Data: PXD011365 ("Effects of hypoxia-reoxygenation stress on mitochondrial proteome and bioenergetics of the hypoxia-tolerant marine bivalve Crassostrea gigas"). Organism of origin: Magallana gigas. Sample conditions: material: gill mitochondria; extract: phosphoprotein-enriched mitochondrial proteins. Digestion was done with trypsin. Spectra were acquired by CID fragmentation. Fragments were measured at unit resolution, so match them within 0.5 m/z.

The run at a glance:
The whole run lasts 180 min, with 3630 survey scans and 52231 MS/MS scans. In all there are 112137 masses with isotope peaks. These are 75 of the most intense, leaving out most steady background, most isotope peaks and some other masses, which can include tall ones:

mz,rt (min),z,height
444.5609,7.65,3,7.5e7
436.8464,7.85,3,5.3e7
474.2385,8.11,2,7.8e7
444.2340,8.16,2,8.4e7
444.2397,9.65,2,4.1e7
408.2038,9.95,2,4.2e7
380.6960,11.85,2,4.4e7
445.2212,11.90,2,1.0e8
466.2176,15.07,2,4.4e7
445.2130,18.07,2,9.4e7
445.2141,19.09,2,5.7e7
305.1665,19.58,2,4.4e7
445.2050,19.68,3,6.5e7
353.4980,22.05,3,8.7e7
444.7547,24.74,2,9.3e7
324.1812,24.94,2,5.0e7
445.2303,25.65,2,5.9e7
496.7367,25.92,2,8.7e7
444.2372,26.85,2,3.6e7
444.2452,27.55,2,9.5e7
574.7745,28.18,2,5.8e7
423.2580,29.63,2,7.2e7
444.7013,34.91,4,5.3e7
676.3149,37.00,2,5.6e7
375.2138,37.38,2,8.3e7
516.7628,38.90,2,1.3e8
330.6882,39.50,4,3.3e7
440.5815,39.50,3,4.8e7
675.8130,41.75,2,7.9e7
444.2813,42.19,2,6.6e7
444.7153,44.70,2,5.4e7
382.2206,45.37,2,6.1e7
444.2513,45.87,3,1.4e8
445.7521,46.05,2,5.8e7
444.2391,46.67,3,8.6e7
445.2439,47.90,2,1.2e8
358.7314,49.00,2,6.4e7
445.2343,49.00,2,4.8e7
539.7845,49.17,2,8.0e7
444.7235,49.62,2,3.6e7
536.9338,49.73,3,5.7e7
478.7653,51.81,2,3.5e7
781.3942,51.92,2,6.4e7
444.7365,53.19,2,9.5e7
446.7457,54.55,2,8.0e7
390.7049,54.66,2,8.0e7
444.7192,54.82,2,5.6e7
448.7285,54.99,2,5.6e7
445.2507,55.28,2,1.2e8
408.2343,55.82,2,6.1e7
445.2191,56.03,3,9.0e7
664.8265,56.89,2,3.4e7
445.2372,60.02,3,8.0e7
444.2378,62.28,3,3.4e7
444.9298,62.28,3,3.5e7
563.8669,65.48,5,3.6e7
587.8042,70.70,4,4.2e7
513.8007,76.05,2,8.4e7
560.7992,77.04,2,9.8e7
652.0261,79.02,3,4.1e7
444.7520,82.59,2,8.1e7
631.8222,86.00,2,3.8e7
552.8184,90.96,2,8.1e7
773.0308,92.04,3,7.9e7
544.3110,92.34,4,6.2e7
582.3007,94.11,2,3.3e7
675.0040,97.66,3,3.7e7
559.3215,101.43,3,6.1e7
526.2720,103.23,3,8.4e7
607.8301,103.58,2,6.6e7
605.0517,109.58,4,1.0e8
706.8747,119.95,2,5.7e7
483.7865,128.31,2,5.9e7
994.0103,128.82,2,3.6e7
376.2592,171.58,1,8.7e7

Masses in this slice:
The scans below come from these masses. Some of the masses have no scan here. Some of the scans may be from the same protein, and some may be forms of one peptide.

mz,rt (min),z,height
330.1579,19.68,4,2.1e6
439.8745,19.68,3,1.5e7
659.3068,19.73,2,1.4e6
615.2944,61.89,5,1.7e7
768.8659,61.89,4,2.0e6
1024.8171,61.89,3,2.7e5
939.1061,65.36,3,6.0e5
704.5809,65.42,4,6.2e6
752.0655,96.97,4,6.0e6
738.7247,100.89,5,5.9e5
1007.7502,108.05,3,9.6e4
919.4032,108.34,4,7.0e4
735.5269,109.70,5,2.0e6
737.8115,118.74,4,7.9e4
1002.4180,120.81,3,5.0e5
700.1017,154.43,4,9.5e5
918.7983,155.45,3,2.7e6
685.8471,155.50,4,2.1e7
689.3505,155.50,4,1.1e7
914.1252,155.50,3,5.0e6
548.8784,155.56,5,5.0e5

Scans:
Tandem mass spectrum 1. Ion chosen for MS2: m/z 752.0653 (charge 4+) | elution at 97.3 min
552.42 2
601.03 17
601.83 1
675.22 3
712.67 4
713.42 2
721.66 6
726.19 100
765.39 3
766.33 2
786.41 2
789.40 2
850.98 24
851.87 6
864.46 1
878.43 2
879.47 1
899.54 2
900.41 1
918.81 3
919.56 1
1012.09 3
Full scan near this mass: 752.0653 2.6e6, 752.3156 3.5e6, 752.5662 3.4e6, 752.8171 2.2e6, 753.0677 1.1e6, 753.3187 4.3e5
What each peak is: 765.39 -> y6 | 878.43 -> y7 | 552.42 -> y9++ | 601.03 -> y10++ | 879.47 -> y7 13C
Leading candidate: [Carbamidomethyl]-KPDDWDDEMDGEWEPPQIDNPEYK (confidence 25%)

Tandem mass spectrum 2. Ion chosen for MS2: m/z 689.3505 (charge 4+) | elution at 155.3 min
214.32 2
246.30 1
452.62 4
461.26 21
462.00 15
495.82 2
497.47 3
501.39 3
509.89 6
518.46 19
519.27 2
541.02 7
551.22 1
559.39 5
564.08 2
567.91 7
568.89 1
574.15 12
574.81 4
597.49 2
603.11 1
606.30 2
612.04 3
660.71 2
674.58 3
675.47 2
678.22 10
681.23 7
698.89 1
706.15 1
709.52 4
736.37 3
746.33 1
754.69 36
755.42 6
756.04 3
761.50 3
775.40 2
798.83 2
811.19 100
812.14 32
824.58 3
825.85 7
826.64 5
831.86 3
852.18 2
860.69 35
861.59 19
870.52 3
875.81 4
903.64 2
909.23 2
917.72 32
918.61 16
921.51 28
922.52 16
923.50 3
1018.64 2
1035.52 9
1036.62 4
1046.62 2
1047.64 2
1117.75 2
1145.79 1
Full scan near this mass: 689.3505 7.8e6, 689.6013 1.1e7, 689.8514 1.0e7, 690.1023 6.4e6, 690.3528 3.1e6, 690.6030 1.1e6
What each peak is: -
Leading candidate: no reliable match

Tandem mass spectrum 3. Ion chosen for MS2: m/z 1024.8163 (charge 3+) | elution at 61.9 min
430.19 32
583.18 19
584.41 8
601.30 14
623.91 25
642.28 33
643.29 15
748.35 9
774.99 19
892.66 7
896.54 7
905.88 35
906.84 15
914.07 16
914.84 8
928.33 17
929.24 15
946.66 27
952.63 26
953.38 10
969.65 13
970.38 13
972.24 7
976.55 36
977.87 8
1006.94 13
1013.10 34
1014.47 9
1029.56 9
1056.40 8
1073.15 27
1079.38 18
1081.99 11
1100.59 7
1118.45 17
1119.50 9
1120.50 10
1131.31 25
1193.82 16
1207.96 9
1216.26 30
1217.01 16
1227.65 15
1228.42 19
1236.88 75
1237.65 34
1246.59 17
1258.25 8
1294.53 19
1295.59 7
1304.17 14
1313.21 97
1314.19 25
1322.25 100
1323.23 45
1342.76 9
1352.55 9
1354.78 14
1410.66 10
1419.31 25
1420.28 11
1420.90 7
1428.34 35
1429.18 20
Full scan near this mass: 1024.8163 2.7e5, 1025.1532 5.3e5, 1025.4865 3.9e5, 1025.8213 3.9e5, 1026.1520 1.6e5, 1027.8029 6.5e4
What each peak is: 430.19 -> y4 | 642.28 -> y6 | 892.66 -> y8 | 1118.45 -> y10 | 1246.59 -> y11 | 623.91 -> y11++ | 896.54 -> y15++ | 1073.15 -> y18++ | 1236.88 -> y21++ | 1294.53 -> y22++ | 601.30 -> b5 | 928.33 -> b8 | 1056.40 -> b9 | 1410.66 -> b12 | 914.07 -> b15++ | 977.87 -> b16++ | 1216.26 -> b20++ | 1322.25 -> b22++ | 1428.34 -> b24++ | 952.63 -> b24+++ | 976.55 -> b25+++ | 1100.59 -> y10-H2O | 583.18 -> b5-H2O | 1081.99 -> b18-H2O++ | 1313.21 -> b22-H2O++ | 1419.31 -> b24-H2O++ | 643.29 -> y6 13C | 1119.50 -> y10 13C
Leading candidate: EKIDDPDDKKPEDWDKPEHIPDPDAK (confidence 90%)

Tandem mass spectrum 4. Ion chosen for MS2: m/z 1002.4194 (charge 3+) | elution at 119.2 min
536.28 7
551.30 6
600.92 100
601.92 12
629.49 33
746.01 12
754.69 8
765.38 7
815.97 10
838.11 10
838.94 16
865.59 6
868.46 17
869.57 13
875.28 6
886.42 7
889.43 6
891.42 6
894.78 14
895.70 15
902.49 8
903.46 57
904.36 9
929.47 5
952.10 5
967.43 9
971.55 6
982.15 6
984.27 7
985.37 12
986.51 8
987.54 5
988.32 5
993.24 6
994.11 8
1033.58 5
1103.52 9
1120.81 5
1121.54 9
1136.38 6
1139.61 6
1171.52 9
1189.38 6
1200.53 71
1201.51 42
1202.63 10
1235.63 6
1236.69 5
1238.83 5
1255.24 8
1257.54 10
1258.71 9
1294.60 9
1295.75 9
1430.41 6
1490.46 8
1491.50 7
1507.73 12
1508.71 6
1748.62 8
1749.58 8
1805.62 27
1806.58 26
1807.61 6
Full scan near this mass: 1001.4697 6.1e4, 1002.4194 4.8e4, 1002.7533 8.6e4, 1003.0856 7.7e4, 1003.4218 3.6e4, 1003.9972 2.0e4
What each peak is: -
Leading candidate: none found

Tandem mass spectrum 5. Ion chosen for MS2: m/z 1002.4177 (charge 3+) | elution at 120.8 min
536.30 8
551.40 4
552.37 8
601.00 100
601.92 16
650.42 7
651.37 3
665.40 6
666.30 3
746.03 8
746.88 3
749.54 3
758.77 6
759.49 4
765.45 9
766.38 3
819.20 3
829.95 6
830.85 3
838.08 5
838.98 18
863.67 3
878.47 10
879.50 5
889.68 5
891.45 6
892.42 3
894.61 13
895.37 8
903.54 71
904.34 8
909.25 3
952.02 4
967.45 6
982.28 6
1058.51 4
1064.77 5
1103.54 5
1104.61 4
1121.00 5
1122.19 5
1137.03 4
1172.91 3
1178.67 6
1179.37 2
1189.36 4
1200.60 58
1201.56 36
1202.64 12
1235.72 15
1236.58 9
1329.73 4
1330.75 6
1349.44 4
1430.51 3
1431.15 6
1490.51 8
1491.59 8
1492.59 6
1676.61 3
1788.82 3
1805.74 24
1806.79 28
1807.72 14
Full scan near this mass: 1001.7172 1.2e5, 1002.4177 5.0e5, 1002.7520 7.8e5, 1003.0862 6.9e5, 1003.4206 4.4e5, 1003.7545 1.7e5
What each peak is: -
Leading candidate: no reliable match

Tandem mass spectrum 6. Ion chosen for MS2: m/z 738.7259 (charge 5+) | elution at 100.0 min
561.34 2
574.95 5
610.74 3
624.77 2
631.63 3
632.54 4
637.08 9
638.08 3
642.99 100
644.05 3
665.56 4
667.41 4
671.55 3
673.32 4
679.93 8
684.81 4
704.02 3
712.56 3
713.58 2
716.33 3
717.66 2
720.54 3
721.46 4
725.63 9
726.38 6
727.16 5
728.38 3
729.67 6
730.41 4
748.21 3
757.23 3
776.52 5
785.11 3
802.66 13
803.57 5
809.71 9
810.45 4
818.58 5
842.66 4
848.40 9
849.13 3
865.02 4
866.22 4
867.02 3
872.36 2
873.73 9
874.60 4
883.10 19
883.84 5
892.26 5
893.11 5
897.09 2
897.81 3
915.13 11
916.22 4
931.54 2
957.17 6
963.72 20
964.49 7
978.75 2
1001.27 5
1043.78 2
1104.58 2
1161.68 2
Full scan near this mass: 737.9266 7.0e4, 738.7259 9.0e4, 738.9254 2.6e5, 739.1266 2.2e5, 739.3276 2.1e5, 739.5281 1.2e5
What each peak is: 802.66 -> y13++ | 915.13 -> y15++ | 963.72 -> y16++ | 642.99 -> y16+++ | 848.40 -> y21+++ | 757.23 -> b6 | 725.63 -> b12++ | 883.10 -> b14++
Leading candidate: KPDDWDDEM[Oxidation]DGEWEPPQIDNPEYKGEWKPK (confidence 90%)

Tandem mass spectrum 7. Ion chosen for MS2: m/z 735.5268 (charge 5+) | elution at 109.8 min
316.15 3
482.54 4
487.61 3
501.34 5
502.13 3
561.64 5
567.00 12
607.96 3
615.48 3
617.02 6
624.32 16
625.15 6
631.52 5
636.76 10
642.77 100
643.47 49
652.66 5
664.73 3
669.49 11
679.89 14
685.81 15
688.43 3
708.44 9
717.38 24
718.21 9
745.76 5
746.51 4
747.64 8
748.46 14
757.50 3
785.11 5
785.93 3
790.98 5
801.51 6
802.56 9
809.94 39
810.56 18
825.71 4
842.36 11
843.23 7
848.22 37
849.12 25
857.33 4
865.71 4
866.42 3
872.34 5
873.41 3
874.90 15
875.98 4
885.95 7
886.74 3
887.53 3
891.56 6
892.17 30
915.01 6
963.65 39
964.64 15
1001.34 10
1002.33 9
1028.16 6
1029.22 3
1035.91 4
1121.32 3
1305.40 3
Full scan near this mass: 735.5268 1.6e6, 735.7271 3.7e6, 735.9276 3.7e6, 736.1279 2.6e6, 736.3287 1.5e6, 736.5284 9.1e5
Against scan 6, this peptide measures about 16.00 Da lighter. Recurring here: that scan's b6, y13++, y16++, y16+++ and y21+++. Moved by the same mass, divided by the ion's charge: scan 6's b12++ to 717.38, b14++ to 874.90.
What each peak is: 631.52 -> y10++ | 688.43 -> y11++ | 802.56 -> y13++ | 963.65 -> y16++ | 642.77 -> y16+++ | 1028.16 -> y17++ | 685.81 -> y17+++ | 1121.32 -> y18++ | 809.94 -> y20+++ | 848.22 -> y21+++ | 892.17 -> y22+++ | 757.50 -> b6 | 872.34 -> b7 | 1001.34 -> b8 | 501.34 -> b8++ | 567.00 -> b9++ | 717.38 -> b12++ | 810.56 -> b13++ | 874.90 -> b14++ | 1035.91 -> b17++ | 669.49 -> y5-H2O | 708.44 -> b12-H2O++ | 624.32 -> b5-H2O or b10++ | 873.41 -> b7 13C
Leading candidate: KPDDWDDEMDGEWEPPQIDNPEYKGEWKPK (confidence 99%)

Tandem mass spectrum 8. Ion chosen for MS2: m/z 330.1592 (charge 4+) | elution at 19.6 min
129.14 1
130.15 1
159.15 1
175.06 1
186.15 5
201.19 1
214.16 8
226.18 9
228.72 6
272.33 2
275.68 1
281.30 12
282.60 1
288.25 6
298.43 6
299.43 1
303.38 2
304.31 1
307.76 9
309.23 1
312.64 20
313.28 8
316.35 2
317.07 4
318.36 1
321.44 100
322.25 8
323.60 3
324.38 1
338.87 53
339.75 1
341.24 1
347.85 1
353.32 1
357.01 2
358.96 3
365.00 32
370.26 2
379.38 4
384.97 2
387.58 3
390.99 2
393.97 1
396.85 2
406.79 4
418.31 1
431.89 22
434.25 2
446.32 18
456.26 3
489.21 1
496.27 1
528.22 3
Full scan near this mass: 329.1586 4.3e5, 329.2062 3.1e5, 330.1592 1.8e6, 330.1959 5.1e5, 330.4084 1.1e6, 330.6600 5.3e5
What each peak is: 281.30 -> y4++ | 338.87 -> y5++ | 431.89 -> y6++ | 365.00 -> y8+++ | 226.18 -> b2 | 456.26 -> b4 | 228.72 -> b4++ | 321.44 -> b5++ | 379.38 -> b6++ | 312.64 -> b5-H2O++ | 313.28 -> a3 or b5-NH3++
Leading candidate: KPDDWDEREK (confidence 90%)

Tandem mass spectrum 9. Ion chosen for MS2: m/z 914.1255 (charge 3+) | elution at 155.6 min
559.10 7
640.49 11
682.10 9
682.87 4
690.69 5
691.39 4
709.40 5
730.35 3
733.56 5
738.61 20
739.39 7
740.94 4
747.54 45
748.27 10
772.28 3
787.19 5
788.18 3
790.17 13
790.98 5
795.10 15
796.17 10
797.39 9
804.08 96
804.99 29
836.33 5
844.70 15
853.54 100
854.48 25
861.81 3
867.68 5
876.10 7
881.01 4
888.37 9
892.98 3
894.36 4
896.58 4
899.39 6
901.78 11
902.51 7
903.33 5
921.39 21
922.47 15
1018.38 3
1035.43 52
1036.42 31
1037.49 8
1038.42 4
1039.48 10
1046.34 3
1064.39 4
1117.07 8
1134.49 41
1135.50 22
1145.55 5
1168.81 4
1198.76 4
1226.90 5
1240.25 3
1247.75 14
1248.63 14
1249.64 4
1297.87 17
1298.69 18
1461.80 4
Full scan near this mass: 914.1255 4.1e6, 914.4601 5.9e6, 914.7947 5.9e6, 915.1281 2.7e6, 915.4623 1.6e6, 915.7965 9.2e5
What each peak is: 709.40 -> y6 | 921.39 -> y8 | 1035.43 -> y9 | 1134.49 -> y10 | 1461.80 -> y13 | 640.49 -> b10++ | 690.69 -> b11++ | 747.54 -> b12++ | 804.08 -> b13++ | 853.54 -> b14++ | 1117.07 -> b19++ | 1198.76 -> b20++ | 1297.87 -> b22++ | 1018.38 -> y9-NH3 | 748.27 -> b6-NH3 | 795.10 -> b13-H2O++ | 1247.75 -> y11 or b21++ | 922.47 -> y8 13C | 1036.42 -> y9 13C | 1135.50 -> y10 13C
Leading candidate: C[Carbamidomethyl]KDDVFTHLYTLIVNPDNSYVVK (confidence 99%)

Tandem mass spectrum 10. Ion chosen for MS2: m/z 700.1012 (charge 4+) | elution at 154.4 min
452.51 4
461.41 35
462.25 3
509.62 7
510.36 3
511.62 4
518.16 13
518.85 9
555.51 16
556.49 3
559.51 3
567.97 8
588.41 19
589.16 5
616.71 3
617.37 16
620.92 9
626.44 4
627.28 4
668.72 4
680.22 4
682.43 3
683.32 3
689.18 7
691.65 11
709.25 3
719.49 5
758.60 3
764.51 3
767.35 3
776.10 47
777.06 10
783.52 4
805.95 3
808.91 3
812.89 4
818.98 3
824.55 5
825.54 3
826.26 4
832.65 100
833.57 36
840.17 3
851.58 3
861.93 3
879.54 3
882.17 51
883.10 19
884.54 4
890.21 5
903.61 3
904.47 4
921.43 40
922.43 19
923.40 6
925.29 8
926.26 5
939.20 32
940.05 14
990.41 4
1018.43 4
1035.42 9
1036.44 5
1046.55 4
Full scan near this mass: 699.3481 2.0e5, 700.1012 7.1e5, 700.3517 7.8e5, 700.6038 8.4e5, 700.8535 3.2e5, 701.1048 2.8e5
What each peak is: -
Leading candidate: unknown

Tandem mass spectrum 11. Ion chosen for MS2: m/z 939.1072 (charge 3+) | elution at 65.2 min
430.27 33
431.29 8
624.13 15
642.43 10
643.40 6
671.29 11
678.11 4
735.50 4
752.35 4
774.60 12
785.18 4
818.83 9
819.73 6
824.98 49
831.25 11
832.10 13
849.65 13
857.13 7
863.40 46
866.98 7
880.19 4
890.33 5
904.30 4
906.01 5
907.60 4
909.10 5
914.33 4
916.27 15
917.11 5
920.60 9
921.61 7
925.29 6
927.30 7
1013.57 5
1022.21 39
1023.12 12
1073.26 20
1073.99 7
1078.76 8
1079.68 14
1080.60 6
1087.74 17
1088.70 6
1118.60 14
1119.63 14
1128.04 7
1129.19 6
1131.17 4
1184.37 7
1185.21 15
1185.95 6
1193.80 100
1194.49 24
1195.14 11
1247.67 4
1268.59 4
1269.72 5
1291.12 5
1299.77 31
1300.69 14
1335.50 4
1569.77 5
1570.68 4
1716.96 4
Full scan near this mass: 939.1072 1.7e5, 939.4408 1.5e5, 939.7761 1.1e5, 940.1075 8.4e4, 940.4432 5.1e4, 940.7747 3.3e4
Relative to scan 3, the neutral mass is about 257.13 Da lighter. Shared peaks include scan 3's y4, y6, y10, y11++ and y18++. Shifted by that mass, divided by the ion's charge: that scan's b8 to 671.29 (b6 here), b16++ to 849.65 (b14++ here), b20++ to 1087.74 (b18++ here), b22++ to 1193.80 (b20++ here), b24++ to 1299.77 (b22++ here).
What each peak is: 430.27 -> y4 | 642.43 -> y6 | 1118.60 -> y10 | 624.13 -> y11++ | 774.60 -> y13++ | 832.10 -> y14++ | 1073.26 -> y18++ | 824.98 -> y21+++ | 863.40 -> y22+++ | 671.29 -> b6 | 927.30 -> b8 | 1268.59 -> b11 | 1569.77 -> b13 | 849.65 -> b14++ | 1087.74 -> b18++ | 1193.80 -> b20++ | 1299.77 -> b22++ | 1022.21 -> b17-H2O++ | 1078.76 -> b18-H2O++ | 431.29 -> y4 13C | 1570.68 -> b13 13C
Leading candidate: IDDPDDKKPEDWDKPEHIPDPDAK (confidence 90%)

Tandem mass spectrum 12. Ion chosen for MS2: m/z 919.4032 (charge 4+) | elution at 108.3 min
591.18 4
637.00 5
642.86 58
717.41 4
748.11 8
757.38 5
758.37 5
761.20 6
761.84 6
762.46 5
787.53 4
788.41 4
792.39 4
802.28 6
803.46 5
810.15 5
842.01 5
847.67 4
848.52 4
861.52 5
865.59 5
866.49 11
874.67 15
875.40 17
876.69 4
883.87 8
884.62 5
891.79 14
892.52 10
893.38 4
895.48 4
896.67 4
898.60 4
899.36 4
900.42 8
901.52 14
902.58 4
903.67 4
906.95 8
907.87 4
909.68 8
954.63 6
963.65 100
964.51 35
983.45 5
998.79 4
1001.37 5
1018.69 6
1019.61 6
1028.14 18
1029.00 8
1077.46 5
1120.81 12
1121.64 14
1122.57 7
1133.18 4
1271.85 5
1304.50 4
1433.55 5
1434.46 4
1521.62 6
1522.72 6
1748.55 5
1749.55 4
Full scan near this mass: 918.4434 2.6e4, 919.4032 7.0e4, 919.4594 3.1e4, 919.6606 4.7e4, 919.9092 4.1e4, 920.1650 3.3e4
What each peak is: 866.49 -> y14++ | 963.65 -> y16++ | 642.86 -> y16+++ | 1028.14 -> y17++ | 1120.81 -> y18++ | 1271.85 -> y21++ | 891.79 -> y22+++ | 757.38 -> b6 | 1001.37 -> b8 | 1304.50 -> b11 | 1433.55 -> b12 | 717.41 -> b12++ | 1748.55 -> b14 | 874.67 -> b14++ | 983.45 -> b8-H2O | 1434.46 -> b12 13C | 1749.55 -> b14 13C
Leading candidate: KPDDWDDEMDGEWEPPQIDNPEYKGEWKPK at M+1 (confidence 50%); else KPDDWDDEMDGEWEPPQ[Deamidated]IDNPEYKGEWKPK (confidence 20%); else KPDDWDDEMDGEWEPPQIDN[Deamidated]PEYKGEWKPK (confidence 10%)

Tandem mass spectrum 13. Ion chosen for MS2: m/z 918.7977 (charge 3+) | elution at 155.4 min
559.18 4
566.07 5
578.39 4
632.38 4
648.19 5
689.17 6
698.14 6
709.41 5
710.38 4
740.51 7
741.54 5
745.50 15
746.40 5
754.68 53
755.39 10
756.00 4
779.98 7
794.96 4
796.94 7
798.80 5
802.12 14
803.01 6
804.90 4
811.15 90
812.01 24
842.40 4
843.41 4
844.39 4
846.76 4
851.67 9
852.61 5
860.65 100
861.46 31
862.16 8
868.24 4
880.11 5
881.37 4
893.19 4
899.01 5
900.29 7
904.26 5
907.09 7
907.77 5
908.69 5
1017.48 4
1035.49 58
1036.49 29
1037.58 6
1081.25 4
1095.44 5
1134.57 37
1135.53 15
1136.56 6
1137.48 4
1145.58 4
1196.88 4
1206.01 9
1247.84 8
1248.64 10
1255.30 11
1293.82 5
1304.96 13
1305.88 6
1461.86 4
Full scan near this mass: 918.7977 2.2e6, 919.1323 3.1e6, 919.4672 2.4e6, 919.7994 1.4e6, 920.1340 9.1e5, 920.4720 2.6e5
What each peak is: 709.41 -> y6 | 1035.49 -> y9 | 1134.57 -> y10 | 1247.84 -> y11 | 1461.86 -> y13 | 632.38 -> b5 | 754.68 -> b12++ | 811.15 -> b13++ | 860.65 -> b14++ | 1206.01 -> b20++ | 1255.30 -> b21++ | 1304.96 -> b22++ | 745.50 -> b12-H2O++ | 802.12 -> b13-H2O++ | 851.67 -> b14-H2O++ | 1036.49 -> y9 13C | 1135.53 -> y10 13C
Leading candidate: C[Carbamidomethyl]KD[Methyl]DVFTHLYTLIVNPDNSYVVK (confidence 40%); else C[Carbamidomethyl]KDD[Methyl]VFTHLYTLIVNPDNSYVVK (confidence 40%); else C[Carbamidomethyl]K[Methyl]DDVFTHLYTLIVNPDNSYVVK (confidence 5%)
The peaks do not settle the modification site.

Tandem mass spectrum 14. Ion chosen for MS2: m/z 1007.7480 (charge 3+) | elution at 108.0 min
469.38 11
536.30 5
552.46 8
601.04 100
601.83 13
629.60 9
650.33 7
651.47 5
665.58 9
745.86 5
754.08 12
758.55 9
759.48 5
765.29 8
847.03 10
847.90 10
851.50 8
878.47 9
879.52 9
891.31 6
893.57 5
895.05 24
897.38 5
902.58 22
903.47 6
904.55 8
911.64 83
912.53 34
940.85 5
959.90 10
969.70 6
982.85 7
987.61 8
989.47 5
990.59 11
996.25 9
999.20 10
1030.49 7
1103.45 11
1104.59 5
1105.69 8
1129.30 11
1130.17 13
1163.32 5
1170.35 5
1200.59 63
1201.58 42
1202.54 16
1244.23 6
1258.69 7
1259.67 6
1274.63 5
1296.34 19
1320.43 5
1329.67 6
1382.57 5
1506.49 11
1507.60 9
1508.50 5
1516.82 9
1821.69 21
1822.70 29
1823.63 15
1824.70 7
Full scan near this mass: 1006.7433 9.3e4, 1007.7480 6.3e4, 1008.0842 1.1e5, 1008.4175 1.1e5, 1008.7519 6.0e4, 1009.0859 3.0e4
What each peak is: -
Leading candidate: unidentified

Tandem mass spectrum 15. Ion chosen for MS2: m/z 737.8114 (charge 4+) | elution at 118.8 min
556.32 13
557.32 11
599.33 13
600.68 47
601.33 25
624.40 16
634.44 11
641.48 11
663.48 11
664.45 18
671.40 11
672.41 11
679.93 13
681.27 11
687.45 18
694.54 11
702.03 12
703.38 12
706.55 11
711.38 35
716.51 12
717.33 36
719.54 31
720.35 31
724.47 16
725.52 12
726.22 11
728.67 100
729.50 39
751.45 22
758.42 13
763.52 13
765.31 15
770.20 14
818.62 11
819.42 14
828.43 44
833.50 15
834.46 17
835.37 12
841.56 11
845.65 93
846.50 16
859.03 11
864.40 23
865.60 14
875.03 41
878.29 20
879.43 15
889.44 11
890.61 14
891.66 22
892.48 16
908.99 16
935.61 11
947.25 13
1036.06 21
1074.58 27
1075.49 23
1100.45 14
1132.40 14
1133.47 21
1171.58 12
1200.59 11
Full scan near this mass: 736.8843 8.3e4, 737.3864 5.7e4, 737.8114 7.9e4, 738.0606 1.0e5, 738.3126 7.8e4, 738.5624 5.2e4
Relative to scan 7, the neutral mass is about 725.38 Da lighter. Shared peaks include that scan's b12++, b14++ and b17++. Shifted by that mass, divided by the ion's charge: that scan's y18++ to 758.42 (y12++ here).
What each peak is: 765.31 -> y6 | 878.29 -> y7 | 1200.59 -> y10 | 758.42 -> y12++ | 908.99 -> y15++ | 1132.40 -> b9 | 717.33 -> b12++ | 875.03 -> b14++ | 1036.06 -> b17++ | 624.40 -> b10++ or b5-H2O
Leading candidate: KPDDWDDEMDGEWEPPQIDNPEYK (confidence 90%)

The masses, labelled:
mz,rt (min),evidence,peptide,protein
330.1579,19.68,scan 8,KPDDWDEREK,Calreticulin (A0A8W8KPL5)
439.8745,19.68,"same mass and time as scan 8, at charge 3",KPDDWDEREK,Calreticulin (A0A8W8KPL5)
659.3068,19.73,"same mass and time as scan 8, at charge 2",KPDDWDEREK,Calreticulin (A0A8W8KPL5)
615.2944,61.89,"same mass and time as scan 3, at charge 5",EKIDDPDDKKPEDWDKPEHIPDPDAK,Calreticulin (A0A8W8KPL5)
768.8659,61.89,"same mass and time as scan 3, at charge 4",EKIDDPDDKKPEDWDKPEHIPDPDAK,Calreticulin (A0A8W8KPL5)
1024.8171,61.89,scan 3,EKIDDPDDKKPEDWDKPEHIPDPDAK,Calreticulin (A0A8W8KPL5)
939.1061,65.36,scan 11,IDDPDDKKPEDWDKPEHIPDPDAK,Calreticulin (A0A8W8KPL5)
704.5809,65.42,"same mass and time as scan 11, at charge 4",IDDPDDKKPEDWDKPEHIPDPDAK,Calreticulin (A0A8W8KPL5)
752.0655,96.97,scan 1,[Carbamidomethyl]-KPDDWDDEMDGEWEPPQIDNPEYK (only a guess),"Calreticulin (A0A8W8KPL5), if the peptide is right"
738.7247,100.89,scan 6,KPDDWDDEM[Oxidation]DGEWEPPQIDNPEYKGEWKPK,Calreticulin (A0A8W8KPL5)
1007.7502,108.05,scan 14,unknown,-
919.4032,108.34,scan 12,KPDDWDDEMDGEWEPPQIDNPEYKGEWKPK at M+1 (only a guess),"Calreticulin (A0A8W8KPL5), if the peptide is right"
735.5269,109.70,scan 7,KPDDWDDEMDGEWEPPQIDNPEYKGEWKPK,Calreticulin (A0A8W8KPL5)
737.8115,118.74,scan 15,KPDDWDDEMDGEWEPPQIDNPEYK,Calreticulin (A0A8W8KPL5)
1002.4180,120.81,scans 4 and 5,unknown,-
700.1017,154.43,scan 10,unknown,-
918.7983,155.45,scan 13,C[Carbamidomethyl]KD[Methyl]DVFTHLYTLIVNPDNSYVVK (site uncertain),Calreticulin (A0A8W8KPL5)
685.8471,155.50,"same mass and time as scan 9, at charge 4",C[Carbamidomethyl]KDDVFTHLYTLIVNPDNSYVVK,Calreticulin (A0A8W8KPL5)
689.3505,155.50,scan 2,unknown,-
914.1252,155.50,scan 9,C[Carbamidomethyl]KDDVFTHLYTLIVNPDNSYVVK,Calreticulin (A0A8W8KPL5)
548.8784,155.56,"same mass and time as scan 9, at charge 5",C[Carbamidomethyl]KDDVFTHLYTLIVNPDNSYVVK,Calreticulin (A0A8W8KPL5)

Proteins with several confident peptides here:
- Scans 3, 6, 7, 8, 9, 11, 13 and 15: 6 peptides of Calreticulin (A0A8W8KPL5, Magallana gigas). These scans cover residues 191-213 and 243-306 of its 442 residues. Scans 1 and 12 may belong here too.